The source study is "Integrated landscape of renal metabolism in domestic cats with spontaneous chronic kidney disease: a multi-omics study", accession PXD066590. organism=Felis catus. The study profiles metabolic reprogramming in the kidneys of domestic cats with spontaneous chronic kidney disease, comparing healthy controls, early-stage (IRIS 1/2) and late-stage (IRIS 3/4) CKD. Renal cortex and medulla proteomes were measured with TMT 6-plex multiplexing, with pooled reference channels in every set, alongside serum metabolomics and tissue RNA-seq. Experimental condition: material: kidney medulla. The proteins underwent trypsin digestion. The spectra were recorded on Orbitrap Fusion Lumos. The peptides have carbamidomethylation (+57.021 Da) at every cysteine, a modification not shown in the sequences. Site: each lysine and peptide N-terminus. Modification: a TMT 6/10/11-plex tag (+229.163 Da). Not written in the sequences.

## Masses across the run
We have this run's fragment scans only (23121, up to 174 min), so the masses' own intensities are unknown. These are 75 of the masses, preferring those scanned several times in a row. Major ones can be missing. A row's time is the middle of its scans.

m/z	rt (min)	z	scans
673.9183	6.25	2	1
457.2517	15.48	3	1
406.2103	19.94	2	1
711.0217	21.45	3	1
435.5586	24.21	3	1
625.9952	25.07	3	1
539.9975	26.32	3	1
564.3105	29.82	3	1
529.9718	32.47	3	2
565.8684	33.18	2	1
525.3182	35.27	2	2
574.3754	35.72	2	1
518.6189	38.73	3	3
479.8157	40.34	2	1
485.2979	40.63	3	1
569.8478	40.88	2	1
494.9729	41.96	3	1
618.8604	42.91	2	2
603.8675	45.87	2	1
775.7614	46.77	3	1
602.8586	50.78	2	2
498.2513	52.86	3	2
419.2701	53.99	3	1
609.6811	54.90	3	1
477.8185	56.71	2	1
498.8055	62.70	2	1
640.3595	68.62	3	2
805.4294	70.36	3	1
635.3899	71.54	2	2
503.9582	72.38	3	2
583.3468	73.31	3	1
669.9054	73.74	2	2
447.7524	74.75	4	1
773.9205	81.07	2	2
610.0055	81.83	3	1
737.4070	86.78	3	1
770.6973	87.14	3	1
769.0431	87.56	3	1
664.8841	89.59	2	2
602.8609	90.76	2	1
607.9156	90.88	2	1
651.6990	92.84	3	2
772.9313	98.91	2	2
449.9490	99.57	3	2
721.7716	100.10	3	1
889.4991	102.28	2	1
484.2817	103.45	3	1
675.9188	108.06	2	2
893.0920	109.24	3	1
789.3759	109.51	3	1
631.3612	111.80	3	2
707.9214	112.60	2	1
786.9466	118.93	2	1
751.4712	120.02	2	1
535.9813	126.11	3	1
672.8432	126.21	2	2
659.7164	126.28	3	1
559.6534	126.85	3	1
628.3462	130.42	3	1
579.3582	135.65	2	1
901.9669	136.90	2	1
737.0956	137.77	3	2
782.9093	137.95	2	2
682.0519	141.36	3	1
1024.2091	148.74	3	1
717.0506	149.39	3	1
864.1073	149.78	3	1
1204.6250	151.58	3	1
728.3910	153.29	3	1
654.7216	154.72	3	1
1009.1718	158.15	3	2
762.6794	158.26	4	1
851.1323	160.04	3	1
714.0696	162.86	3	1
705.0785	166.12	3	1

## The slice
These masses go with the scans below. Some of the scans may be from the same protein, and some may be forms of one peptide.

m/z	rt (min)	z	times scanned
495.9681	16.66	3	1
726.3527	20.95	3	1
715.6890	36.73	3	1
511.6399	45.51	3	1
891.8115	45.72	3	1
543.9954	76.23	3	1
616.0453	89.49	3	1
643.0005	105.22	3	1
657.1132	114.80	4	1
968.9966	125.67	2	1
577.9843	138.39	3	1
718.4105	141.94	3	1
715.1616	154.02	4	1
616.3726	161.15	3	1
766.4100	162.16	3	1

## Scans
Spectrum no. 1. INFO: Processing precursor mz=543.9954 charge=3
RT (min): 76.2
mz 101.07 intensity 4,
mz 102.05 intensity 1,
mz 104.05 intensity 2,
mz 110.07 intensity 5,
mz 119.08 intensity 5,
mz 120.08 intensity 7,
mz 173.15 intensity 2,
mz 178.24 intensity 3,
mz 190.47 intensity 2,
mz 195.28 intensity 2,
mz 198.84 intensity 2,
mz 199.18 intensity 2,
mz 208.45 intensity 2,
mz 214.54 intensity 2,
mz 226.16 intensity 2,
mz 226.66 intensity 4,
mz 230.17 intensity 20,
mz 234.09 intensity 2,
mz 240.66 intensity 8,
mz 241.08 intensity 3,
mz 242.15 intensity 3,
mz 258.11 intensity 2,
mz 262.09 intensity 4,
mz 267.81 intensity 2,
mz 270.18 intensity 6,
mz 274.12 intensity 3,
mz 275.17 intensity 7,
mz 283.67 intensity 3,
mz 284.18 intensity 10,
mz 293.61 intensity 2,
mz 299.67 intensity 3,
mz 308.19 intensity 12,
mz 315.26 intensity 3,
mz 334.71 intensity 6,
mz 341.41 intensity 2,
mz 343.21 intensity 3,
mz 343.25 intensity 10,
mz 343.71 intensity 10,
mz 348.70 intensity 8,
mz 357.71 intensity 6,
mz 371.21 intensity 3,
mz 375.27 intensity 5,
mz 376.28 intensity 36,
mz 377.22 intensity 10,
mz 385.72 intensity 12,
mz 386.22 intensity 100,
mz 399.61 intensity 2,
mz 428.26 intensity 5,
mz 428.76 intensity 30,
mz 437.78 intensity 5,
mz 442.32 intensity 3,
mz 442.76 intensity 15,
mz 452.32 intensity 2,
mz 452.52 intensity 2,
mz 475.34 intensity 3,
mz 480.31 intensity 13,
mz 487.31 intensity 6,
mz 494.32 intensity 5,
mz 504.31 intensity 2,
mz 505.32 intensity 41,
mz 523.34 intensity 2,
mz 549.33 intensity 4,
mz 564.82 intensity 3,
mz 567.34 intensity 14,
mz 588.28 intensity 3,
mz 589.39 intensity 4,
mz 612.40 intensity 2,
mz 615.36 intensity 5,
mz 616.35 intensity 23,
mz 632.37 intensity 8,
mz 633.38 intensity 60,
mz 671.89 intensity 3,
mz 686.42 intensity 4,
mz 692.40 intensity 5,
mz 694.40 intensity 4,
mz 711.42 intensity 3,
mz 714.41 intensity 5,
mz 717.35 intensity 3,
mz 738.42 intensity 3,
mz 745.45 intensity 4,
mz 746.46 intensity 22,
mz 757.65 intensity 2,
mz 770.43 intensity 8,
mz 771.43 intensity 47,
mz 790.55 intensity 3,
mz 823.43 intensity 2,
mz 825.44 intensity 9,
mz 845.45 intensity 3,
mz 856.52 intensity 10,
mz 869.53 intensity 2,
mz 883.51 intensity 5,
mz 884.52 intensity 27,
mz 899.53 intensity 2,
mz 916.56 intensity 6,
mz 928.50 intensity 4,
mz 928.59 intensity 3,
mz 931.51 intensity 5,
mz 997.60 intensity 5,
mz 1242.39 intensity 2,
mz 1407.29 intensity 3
Fragment matches: imm Q 101.07; imm E 102.05; imm H 110.07; imm F 120.08; intact tag 230.17; b2 2+ 240.66; internal IQ 242.15; internal QE 258.11; b3-H2O 2+ 275.17; b3 2+ 284.18; y3-H2O 2+ 308.19; a1 315.26; b1 343.25; b4-H2O 2+ 348.70; b4 2+ 357.71; y1 376.28; b5-H2O 2+ 377.22; b5 2+ 386.22; b6 2+ 442.76; a2 452.32; b2 480.31; y2-H2O 487.31; y2 505.32; b3-H2O 549.33; b3 567.34; y3-H2O 615.36; y3-NH3 616.35; y3 633.38; a4 686.42; b4 714.41; y4 746.46; b5 771.43; a6 856.52; b6 884.52; y6-NH3 899.53; y6 916.56; b7 997.60
Candidate sequences:
* IHSFGLIQEK | 99%
Protein: Very long-chain specific acyl-CoA dehydrogenase, mitochondrial (ACADVL, A0ABI7XMS7)

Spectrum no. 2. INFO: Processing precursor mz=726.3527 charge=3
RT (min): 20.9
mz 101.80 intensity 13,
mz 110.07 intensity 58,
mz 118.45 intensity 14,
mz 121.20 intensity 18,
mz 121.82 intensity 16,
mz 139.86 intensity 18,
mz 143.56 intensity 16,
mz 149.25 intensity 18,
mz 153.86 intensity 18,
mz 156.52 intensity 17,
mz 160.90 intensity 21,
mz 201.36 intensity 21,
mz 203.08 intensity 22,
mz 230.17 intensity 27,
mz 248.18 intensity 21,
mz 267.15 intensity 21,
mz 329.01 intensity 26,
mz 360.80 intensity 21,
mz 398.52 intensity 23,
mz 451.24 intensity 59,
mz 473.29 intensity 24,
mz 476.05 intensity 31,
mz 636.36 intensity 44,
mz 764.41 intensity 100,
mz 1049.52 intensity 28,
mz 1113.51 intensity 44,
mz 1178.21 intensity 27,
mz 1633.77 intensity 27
Fragment matches: imm H 110.07; intact tag 230.17; b6 2+ 451.24; b3 473.29; b4 636.36; b5 764.41; y11-CH4SO 1113.51
Candidate sequences:
* SGVYQHVTGEM[Oxidation]M[Oxidation]GGHAVR | 60%
Protein: Cathepsin B (CTSB, A0ABI7WT34), if the peptide is right

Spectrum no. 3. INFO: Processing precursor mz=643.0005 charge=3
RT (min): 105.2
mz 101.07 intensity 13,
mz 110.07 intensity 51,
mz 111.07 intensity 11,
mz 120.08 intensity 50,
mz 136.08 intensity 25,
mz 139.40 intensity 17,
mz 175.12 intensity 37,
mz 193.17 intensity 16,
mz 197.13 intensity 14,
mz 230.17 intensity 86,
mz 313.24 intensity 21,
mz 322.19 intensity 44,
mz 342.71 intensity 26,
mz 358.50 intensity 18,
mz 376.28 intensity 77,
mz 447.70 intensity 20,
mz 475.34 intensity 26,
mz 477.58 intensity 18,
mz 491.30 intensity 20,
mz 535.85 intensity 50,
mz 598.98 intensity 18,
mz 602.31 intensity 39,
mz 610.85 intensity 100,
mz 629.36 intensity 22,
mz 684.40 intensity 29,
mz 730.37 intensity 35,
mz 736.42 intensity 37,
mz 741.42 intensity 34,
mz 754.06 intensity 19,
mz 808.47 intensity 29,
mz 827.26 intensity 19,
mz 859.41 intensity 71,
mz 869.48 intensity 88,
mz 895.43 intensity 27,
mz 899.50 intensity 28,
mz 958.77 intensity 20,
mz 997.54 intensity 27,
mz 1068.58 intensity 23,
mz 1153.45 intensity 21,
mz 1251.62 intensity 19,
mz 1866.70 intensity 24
Fragment matches: imm Q 101.07; y1 175.12; intact tag 230.17; y6 2+ 342.71; b3 602.31; y6 684.40; b4 730.37; y7 741.42; b5 859.41; y9 869.48; y10 997.54; y11 1068.58
Candidate sequences:
* AWDQEAQGAGPELGLR | 99%
Protein: Aldehyde dehydrogenase family 16 member A1 (ALDH16A1, A0ABI7Z9S8)

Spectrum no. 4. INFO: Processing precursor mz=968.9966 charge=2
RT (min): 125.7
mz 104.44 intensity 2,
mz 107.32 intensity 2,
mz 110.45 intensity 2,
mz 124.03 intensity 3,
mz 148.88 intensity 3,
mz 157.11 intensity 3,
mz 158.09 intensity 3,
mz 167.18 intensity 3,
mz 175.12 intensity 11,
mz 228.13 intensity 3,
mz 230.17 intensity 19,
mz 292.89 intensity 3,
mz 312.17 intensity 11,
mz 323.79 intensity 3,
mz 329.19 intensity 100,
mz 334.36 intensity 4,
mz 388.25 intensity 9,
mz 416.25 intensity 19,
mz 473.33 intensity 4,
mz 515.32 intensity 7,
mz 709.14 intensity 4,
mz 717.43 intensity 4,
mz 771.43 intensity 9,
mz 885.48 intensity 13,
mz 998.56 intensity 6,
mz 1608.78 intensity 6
Fragment matches: y1-H2O 157.11; y1-NH3 158.09; y1 175.12; internal VQ 228.13; intact tag 230.17; y3-NH3 312.17; y3 329.19; a1 388.25; b1 416.25; b2 515.32; b4 771.43; b5 885.48; b6 998.56
Candidate sequences:
* WVQQNIAYFGGDPGR | 99%
Protein: Carboxylic ester hydrolase (CES2, A0ABI7W7D5)

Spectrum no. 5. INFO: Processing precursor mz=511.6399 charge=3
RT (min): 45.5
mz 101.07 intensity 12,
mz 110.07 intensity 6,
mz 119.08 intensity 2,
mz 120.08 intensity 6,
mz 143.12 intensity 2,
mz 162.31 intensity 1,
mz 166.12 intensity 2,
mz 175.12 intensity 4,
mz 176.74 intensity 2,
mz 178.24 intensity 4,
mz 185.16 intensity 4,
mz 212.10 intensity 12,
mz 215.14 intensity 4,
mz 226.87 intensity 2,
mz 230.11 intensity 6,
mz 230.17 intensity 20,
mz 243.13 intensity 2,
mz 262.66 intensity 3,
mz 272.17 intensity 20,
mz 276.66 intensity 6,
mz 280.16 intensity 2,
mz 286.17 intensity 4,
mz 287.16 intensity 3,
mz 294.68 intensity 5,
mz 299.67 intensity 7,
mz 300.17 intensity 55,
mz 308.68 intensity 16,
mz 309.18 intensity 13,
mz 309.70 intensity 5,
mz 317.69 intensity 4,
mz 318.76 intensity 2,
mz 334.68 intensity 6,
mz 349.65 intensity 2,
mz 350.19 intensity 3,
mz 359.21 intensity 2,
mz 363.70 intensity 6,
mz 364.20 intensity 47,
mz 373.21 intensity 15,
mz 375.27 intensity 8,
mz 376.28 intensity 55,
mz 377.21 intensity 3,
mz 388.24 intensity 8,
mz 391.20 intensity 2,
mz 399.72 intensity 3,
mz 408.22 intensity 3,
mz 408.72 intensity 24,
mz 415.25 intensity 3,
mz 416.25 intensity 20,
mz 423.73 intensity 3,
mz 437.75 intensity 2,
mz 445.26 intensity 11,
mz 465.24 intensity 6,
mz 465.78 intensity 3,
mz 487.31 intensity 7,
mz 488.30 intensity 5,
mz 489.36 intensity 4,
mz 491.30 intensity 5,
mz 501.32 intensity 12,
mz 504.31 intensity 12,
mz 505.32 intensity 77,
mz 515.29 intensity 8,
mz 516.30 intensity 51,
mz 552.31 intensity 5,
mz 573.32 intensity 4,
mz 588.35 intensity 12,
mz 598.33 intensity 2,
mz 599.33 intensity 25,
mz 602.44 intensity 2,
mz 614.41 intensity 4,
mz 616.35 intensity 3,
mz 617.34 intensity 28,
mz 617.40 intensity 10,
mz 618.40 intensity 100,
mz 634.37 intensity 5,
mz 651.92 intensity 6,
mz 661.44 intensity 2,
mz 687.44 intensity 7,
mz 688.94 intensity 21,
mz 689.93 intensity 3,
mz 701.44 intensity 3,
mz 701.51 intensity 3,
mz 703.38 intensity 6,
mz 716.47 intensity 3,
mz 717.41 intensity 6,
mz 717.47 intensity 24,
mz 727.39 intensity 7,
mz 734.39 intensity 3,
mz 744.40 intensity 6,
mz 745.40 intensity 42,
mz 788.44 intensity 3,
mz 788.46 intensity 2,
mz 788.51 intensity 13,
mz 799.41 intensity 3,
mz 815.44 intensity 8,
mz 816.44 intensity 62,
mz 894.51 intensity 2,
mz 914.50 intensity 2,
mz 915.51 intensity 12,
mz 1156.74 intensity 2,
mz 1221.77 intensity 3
Fragment matches: imm Q 101.07; internal TQ-H2O 212.10; internal LE-CO 215.14; internal TQ 230.11; intact tag 230.17; internal LE 243.13; y3 2+ 309.70; y1 376.28; b2 388.24; b3 445.26; y2-H2O 487.31; a4 488.30; y2 505.32; b4 516.30; b5-H2O 599.33; b5 617.34; y3 618.40; a6 717.41; y4 717.47; b6-H2O 727.39; b6 745.40; y5 788.51; b7-NH3 799.41; b7 816.44; b8 915.51
Candidate sequences:
* ASGATQAVLEK | 99%
Protein: Very long-chain specific acyl-CoA dehydrogenase, mitochondrial (ACADVL, A0ABI7XMS7)

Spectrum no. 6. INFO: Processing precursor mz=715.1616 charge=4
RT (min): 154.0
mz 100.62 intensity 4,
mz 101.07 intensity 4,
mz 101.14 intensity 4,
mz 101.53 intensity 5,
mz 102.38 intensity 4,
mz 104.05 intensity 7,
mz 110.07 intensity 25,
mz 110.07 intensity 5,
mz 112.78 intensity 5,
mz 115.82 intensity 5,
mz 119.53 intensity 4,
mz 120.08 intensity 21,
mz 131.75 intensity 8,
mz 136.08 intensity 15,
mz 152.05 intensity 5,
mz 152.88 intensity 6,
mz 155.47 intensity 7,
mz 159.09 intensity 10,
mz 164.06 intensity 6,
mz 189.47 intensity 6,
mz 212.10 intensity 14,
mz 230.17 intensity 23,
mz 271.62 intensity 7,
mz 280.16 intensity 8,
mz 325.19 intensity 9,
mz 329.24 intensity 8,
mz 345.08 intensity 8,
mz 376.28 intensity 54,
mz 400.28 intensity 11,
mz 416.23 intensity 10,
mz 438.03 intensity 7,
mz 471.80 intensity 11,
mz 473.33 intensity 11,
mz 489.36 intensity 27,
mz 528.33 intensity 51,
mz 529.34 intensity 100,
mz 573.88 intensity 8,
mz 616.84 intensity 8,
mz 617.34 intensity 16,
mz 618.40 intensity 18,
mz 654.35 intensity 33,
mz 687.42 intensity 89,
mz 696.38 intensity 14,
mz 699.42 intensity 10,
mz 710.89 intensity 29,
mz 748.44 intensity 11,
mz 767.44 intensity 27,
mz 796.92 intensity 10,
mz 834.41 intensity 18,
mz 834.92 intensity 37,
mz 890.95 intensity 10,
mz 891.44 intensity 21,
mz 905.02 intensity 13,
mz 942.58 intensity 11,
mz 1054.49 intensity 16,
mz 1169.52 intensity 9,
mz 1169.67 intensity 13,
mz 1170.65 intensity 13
Fragment matches: imm M 104.05; imm H 110.07; intact tag 230.17; internal PNL 325.19; y1 376.28; b2 416.23; y6 2+ 471.80; y2 489.36; y3 618.40; b11 2+ 654.35; b12 2+ 710.89; b13 2+ 767.44; y6 942.58; b10 1170.65
Candidate sequences:
* ADPAALMASLHLLPSPTPNLEIK | 90%
Protein: Aldehyde dehydrogenase domain-containing protein (ALDH1A1, A0ABI7YR29)

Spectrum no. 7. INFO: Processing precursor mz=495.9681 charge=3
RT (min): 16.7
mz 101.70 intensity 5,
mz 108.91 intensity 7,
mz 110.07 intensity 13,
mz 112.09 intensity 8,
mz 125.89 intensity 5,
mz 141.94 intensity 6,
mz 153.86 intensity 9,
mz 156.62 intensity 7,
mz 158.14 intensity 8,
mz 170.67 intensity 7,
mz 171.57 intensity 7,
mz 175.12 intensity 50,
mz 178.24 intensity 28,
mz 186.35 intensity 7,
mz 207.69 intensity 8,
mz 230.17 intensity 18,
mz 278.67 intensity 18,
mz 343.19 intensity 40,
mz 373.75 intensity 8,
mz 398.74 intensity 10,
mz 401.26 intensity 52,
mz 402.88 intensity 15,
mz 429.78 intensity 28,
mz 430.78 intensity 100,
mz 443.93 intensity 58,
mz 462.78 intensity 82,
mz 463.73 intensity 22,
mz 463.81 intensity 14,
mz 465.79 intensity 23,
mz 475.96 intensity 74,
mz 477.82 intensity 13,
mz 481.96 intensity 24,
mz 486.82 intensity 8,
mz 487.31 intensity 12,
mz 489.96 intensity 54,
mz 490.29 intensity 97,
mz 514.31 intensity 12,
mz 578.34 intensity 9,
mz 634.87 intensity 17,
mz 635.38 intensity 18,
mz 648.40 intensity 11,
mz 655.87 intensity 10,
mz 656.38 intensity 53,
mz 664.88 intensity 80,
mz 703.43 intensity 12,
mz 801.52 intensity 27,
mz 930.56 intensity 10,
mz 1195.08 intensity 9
Fragment matches: imm R-NH3 112.09; y1 175.12; intact tag 230.17; y4 2+ 278.67; y5 2+ 343.19; b3 2+ 401.26; b4 2+ 465.79; prec-H2O 3+ 489.96; prec-NH3 3+ 490.29; b5 2+ 514.31; b6 2+ 578.34; b3 801.52; b4 930.56
Candidate sequences:
* VKDEPQRR | 95%
Protein: Non-histone chromosomal protein HMG-17 (A0ABI8A2X1)

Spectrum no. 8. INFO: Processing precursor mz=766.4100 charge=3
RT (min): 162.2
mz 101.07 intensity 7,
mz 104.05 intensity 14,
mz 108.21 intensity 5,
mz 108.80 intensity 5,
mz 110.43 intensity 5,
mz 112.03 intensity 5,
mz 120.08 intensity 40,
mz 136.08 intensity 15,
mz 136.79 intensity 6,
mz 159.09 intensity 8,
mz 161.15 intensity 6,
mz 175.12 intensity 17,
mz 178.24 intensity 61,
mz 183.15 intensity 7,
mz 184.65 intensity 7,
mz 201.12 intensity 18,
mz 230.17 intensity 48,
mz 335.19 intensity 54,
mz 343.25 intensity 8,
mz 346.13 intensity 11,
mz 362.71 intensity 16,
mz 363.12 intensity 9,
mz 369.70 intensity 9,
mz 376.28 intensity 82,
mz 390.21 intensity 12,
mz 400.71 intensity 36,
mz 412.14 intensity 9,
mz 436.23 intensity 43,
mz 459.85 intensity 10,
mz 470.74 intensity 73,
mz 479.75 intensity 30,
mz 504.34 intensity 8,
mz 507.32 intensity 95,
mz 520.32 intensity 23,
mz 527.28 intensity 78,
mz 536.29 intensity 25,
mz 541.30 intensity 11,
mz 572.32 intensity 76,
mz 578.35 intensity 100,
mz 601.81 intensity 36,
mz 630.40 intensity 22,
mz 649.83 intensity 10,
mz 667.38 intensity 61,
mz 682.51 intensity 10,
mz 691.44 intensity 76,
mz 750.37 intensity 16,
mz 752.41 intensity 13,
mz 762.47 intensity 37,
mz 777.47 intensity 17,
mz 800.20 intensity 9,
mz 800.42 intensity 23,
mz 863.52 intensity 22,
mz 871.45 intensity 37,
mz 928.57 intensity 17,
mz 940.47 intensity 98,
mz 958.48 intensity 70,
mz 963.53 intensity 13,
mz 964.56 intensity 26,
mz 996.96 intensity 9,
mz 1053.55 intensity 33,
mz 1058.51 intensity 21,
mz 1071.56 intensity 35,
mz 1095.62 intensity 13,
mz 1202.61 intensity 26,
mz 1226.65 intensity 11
Fragment matches: imm M 104.05; internal SI 201.12; intact tag 230.17; y1 376.28; y2 507.32; b3 572.32; y3 578.35; y4 691.44; y5 762.47; b5 800.42; y6 863.52; b6 871.45; b7-H2O 940.47; b7 958.48; b8-H2O 1053.55; b8 1071.56; y8 1095.62; b9 1202.61; y9 1226.65
Candidate sequences:
* DLNPMASIMMTTALAMK | 99%
Protein: NADH-ubiquinone oxidoreductase chain 2 (MT-ND2, P48905)

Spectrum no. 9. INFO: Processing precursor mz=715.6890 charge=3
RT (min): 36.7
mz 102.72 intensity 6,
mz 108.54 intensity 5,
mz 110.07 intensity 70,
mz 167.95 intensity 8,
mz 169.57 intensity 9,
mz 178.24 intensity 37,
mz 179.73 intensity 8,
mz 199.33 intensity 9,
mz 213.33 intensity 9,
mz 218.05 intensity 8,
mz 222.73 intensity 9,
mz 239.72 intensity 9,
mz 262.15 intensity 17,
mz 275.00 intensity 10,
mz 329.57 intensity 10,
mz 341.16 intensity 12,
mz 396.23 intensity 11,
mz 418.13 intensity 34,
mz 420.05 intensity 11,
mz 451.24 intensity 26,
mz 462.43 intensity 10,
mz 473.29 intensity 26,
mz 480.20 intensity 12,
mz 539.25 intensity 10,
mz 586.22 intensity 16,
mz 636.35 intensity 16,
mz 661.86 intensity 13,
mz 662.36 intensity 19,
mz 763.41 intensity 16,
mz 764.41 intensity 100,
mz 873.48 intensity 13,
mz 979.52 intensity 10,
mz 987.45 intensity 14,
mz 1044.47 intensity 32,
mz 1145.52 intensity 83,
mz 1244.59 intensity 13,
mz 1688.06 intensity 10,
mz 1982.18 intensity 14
Fragment matches: imm H 110.07; b6 2+ 451.24; b3 473.29; b4 636.35; b5 764.41; y9 987.45; y10 1044.47; y11 1145.52; y12 1244.59
Candidate sequences:
* SGVYQHVTGEMMGGHAVR | 90%
Protein: Cathepsin B (CTSB, A0ABI7WT34)

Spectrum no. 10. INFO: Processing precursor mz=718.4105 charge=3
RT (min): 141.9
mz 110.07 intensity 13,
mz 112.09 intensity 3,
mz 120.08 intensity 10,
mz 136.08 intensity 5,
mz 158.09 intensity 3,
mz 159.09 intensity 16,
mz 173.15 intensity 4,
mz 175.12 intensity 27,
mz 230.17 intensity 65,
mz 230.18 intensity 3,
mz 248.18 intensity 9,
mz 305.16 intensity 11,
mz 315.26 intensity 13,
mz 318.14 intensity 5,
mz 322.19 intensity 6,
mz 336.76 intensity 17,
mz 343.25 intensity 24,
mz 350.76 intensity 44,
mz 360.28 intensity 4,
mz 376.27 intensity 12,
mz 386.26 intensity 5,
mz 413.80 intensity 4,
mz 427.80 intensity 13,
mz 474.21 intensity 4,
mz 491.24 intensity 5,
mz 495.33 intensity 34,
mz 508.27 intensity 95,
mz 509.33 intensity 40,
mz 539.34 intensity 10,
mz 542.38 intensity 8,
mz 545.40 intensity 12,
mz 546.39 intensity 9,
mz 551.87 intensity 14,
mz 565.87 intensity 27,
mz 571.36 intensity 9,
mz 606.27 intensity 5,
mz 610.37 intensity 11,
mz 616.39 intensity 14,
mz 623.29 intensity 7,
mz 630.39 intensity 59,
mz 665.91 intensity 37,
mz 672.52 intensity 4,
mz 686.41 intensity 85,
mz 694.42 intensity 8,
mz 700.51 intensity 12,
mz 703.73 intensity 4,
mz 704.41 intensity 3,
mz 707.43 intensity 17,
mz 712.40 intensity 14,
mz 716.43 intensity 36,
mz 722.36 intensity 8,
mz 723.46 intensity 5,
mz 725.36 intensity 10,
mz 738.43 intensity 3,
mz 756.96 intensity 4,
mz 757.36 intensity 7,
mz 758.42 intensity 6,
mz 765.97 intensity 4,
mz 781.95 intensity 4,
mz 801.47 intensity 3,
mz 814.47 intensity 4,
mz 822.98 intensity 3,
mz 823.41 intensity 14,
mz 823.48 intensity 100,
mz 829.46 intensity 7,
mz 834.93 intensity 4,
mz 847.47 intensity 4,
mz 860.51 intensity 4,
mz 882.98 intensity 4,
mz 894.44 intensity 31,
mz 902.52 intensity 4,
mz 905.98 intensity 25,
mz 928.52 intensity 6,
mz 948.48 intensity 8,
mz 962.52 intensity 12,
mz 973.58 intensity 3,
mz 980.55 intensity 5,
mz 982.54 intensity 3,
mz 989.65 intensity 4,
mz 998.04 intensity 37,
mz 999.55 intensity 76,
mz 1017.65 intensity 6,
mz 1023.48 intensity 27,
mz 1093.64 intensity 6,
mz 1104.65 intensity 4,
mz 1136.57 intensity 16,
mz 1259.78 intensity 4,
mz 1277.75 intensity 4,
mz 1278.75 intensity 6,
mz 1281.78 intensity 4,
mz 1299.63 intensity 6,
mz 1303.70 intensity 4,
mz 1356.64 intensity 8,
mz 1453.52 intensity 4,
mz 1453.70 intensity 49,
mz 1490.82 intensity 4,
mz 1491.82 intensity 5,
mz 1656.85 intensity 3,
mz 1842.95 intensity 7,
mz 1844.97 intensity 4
Fragment matches: imm R-NH3 112.09; imm F 120.08; imm Y 136.08; y1-NH3 158.09; imm W 159.09; y1 175.12; intact tag 230.17; y2-NH3 305.16; a1 315.26; internal PGY 318.14; y2 322.19; b1 343.25; b2 2+ 350.76; b4 2+ 427.80; y3-NH3 491.24; y3 508.27; b5 2+ 509.33; b6 2+ 565.87; y4-NH3 606.27; y4 623.29; b7 2+ 630.39; b8 2+ 665.91; a2 672.52; b2 700.51; b9-H2O 2+ 707.43; prec-H2O 3+ 712.40; b9 2+ 716.43; y5 722.36; b10-H2O 2+ 756.96; b10 2+ 765.97; b11-H2O 2+ 814.47; y6 823.41; b11 2+ 823.48; y7 894.44; y13 2+ 905.98; a5 989.65; b5 1017.65; y8 1023.48; y9 1136.57; b7 1259.78; y10 1299.63; y11 1356.64; y12 1453.70
Candidate sequences:
* LKPGYLEATVDWFR | 99%
Protein: inorganic diphosphatase (PPA1, A0ABI7YW96)

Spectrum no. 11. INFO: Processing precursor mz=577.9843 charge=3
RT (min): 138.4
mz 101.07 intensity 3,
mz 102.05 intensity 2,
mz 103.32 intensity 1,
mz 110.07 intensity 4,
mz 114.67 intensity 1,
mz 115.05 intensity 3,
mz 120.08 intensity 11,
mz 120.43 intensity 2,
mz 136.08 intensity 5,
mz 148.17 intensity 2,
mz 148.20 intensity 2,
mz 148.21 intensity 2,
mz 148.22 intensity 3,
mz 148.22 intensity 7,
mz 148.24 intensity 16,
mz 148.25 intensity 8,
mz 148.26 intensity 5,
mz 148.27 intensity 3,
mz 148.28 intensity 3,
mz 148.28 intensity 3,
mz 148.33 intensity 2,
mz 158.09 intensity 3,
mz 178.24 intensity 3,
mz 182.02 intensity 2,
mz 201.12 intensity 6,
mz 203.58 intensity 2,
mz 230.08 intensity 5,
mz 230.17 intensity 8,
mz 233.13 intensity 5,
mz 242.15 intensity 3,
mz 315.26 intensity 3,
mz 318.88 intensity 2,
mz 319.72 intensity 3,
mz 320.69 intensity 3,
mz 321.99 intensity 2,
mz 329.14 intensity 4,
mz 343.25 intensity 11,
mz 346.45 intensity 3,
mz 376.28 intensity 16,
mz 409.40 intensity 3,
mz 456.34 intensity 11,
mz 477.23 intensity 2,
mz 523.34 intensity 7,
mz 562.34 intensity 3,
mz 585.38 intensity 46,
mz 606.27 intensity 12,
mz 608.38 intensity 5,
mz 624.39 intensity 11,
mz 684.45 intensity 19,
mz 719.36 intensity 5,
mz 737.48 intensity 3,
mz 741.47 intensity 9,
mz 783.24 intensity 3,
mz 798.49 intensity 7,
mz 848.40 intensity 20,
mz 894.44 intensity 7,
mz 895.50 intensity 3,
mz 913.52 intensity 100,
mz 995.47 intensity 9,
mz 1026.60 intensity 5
Fragment matches: imm E 102.05; imm F 120.08; intact tag 230.17; y1 376.28; b2 477.23; y2 523.34; b3 606.27; y3 624.39; b4 719.36; y4 737.48; b5 848.40; b6 995.47
Candidate sequences:
* SCEIEFLTFK | 99%
Protein: Mitochondrial ribosomal protein L39 (A0ABI7YL78)

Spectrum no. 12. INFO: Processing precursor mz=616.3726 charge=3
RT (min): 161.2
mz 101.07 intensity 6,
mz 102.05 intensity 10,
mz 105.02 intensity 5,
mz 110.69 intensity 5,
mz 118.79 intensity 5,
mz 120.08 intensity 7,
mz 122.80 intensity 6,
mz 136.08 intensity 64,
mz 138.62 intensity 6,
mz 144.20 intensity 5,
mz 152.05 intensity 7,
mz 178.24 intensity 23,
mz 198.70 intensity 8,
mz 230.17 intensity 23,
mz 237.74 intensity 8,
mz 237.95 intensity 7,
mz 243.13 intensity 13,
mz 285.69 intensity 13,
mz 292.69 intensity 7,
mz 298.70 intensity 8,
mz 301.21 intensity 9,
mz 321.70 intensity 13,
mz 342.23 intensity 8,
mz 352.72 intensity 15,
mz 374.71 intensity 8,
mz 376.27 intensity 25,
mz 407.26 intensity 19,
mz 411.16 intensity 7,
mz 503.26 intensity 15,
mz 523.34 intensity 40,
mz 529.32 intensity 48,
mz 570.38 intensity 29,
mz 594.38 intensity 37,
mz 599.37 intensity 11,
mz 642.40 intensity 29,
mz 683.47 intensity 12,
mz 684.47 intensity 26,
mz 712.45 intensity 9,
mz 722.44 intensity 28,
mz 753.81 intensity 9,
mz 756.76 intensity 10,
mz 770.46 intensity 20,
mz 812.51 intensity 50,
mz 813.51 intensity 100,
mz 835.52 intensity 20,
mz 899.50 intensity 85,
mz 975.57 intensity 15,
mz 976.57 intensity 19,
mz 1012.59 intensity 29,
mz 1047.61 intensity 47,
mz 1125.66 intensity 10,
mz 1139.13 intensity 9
Fragment matches: imm Q 101.07; imm E 102.05; imm F 120.08; intact tag 230.17; b1 301.21; y1 376.27; y2 523.34; b3 529.32; y3 594.38; b4 642.40; y4 722.44; b5 770.46; y5 835.52; b6 899.50; b7 1012.59
Candidate sequences:
* ALDLQEIIQAFK | 99%
Protein: Truncated tri-partite motif protein 5 (C6KED5)

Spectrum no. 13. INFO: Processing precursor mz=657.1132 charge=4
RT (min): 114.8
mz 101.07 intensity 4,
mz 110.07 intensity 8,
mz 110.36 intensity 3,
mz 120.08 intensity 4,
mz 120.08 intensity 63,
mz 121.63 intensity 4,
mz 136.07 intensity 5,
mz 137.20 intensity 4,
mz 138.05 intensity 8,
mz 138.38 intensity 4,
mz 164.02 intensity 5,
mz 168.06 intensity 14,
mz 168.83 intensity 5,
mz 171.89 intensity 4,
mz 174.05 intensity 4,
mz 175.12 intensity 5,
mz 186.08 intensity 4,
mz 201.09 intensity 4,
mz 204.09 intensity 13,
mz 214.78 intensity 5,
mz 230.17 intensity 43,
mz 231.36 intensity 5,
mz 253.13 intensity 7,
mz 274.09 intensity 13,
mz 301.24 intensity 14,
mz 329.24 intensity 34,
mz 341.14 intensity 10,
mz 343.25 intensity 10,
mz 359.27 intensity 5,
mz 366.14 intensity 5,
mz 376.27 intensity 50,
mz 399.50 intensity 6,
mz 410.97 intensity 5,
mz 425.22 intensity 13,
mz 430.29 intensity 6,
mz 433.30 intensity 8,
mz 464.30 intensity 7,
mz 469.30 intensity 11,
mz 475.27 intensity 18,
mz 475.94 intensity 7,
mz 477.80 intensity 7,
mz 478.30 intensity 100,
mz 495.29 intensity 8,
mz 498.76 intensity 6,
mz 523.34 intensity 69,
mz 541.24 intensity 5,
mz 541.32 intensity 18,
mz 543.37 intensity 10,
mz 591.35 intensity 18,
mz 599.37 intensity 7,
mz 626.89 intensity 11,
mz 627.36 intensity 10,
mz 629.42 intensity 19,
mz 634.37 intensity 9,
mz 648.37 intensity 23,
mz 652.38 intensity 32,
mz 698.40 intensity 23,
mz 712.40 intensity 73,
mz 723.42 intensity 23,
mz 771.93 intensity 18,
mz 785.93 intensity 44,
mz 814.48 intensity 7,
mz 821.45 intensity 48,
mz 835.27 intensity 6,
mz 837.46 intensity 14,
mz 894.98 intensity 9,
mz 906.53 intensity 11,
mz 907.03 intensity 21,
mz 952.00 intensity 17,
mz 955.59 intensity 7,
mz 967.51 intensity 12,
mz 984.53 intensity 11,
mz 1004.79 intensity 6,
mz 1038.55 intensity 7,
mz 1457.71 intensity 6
Fragment matches: imm Q 101.07; imm F 120.08; internal AE 201.09; intact tag 230.17; a1 301.24; b1 329.24; internal PEN 341.14; y1 376.27; b5-H2O 2+ 469.30; b5 2+ 478.30; y2 523.34; b3 541.32; b7 2+ 591.35; internal PDGK 627.36; y3-H2O 634.37; b8 2+ 648.37; y3 652.38; internal KPEN 698.40; b9 2+ 712.40; y4 723.42; b10 2+ 785.93; b11 2+ 821.45; y5 837.46; b12 2+ 894.98; b13 2+ 952.00; b5 955.59; y6-NH3 967.51; y6 984.53; y7-NH3 1038.55
Candidate sequences:
* VPDGKPENQFAFNAEFK | 99%
Protein: inorganic diphosphatase (PPA1, A0ABI7YW96)

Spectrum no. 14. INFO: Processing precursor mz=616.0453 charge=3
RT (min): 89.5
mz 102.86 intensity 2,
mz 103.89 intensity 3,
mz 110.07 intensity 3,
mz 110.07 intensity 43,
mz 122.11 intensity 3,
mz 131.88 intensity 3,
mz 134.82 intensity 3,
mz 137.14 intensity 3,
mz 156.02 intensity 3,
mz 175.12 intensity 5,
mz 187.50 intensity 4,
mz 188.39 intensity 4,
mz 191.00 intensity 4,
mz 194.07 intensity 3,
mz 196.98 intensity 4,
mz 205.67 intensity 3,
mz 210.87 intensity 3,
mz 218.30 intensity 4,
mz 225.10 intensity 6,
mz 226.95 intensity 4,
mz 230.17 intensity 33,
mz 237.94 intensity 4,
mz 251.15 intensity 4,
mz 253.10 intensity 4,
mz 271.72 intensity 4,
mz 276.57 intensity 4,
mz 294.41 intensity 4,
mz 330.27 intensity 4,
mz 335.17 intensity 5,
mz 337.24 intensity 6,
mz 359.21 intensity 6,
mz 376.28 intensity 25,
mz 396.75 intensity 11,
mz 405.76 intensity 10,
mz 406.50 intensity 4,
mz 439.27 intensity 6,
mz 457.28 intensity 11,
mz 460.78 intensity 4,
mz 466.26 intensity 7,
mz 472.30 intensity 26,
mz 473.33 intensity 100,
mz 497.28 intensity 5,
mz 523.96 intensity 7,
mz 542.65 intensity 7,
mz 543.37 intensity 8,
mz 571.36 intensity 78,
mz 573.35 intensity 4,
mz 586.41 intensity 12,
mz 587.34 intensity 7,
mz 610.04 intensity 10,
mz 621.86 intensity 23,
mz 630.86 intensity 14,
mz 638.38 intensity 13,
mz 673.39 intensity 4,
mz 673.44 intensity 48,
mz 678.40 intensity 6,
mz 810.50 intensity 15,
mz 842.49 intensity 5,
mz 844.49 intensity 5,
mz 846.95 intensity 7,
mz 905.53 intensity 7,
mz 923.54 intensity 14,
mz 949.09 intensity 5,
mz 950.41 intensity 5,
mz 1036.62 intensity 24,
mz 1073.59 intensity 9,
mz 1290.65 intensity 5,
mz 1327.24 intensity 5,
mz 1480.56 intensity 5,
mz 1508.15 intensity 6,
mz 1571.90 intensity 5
Fragment matches: imm H 110.07; internal HS 225.10; intact tag 230.17; internal LH 251.15; b1 359.21; y1 376.28; y5-H2O 2+ 396.75; y5 2+ 405.76; internal PPGTL 466.26; b2 472.30; y2 473.33; a3 543.37; b3 571.36; y3 586.41; b9 2+ 587.34; prec-H2O 3+ 610.04; b10-H2O 2+ 621.86; b10 2+ 630.86; y10 2+ 638.38; y4 673.44; b11-H2O 2+ 678.40; y5 810.50; b7-H2O 905.53; b7 923.54; b8 1036.62
Candidate sequences:
* ELVPPGTLHSLPK | 99%
Protein: Rho guanine nucleotide exchange factor 1 (ARHGEF1, A0ABI7ZHQ3)

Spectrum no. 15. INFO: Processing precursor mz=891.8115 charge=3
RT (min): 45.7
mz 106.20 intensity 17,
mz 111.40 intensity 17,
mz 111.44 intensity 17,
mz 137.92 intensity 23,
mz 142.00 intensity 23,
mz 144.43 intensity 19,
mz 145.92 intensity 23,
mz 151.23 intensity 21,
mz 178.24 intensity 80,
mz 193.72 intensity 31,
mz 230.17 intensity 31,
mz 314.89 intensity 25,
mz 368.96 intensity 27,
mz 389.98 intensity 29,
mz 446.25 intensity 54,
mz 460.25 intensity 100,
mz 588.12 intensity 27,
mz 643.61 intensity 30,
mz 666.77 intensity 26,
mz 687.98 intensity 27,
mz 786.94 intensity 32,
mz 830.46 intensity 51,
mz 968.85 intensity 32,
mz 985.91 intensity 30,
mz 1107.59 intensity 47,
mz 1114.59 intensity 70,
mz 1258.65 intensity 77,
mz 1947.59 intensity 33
Fragment matches: intact tag 230.17; b2 446.25; y4 460.25; b10 2+ 786.94; b11 2+ 830.46; b17 2+ 1107.59; y19 2+ 1114.59
Candidate sequences:
* TDHGAEIVYKSPVVSGDTSPR | 60%
Protein: Microtubule-associated protein (MAPT, A0ABI7XG37), if the peptide is right

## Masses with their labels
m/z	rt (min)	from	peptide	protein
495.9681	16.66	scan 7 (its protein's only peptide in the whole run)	VKDEPQRR	Non-histone chromosomal protein HMG-17 (A0ABI8A2X1) (rests on one peptide)
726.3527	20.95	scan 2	SGVYQHVTGEM[Oxidation]M[Oxidation]GGHAVR (uncertain)	CTSB, if the peptide is right
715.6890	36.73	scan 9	SGVYQHVTGEMMGGHAVR	CTSB
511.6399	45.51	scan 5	ASGATQAVLEK	ACADVL
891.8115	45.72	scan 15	TDHGAEIVYKSPVVSGDTSPR (uncertain)	MAPT, if the peptide is right
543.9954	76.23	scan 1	IHSFGLIQEK	ACADVL
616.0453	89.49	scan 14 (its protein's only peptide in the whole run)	ELVPPGTLHSLPK	ARHGEF1 (rests on one peptide)
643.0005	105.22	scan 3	AWDQEAQGAGPELGLR	ALDH16A1
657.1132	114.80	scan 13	VPDGKPENQFAFNAEFK	PPA1
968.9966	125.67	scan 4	WVQQNIAYFGGDPGR	CES2
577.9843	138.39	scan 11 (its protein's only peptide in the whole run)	SCEIEFLTFK	Mitochondrial ribosomal protein L39 (A0ABI7YL78) (rests on one peptide)
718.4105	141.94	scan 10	LKPGYLEATVDWFR	PPA1
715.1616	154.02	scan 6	ADPAALMASLHLLPSPTPNLEIK	ALDH1A1
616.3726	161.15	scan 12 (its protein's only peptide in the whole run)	ALDLQEIIQAFK	Truncated tri-partite motif protein 5 (C6KED5) (rests on one peptide)
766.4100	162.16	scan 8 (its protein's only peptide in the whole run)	DLNPMASIMMTTALAMK	MT-ND2 (rests on one peptide)

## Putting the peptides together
- Scans 1 and 5: 2 peptides of Very long-chain specific acyl-CoA dehydrogenase, mitochondrial (ACADVL, A0ABI7XMS7). These scans cover residues 41-51 and 373-382 of its 655 residues.
- Scans 10 and 13: 2 peptides of inorganic diphosphatase (PPA1, A0ABI7YW96). These scans cover residues 178-191 and 195-211 of its 289 residues.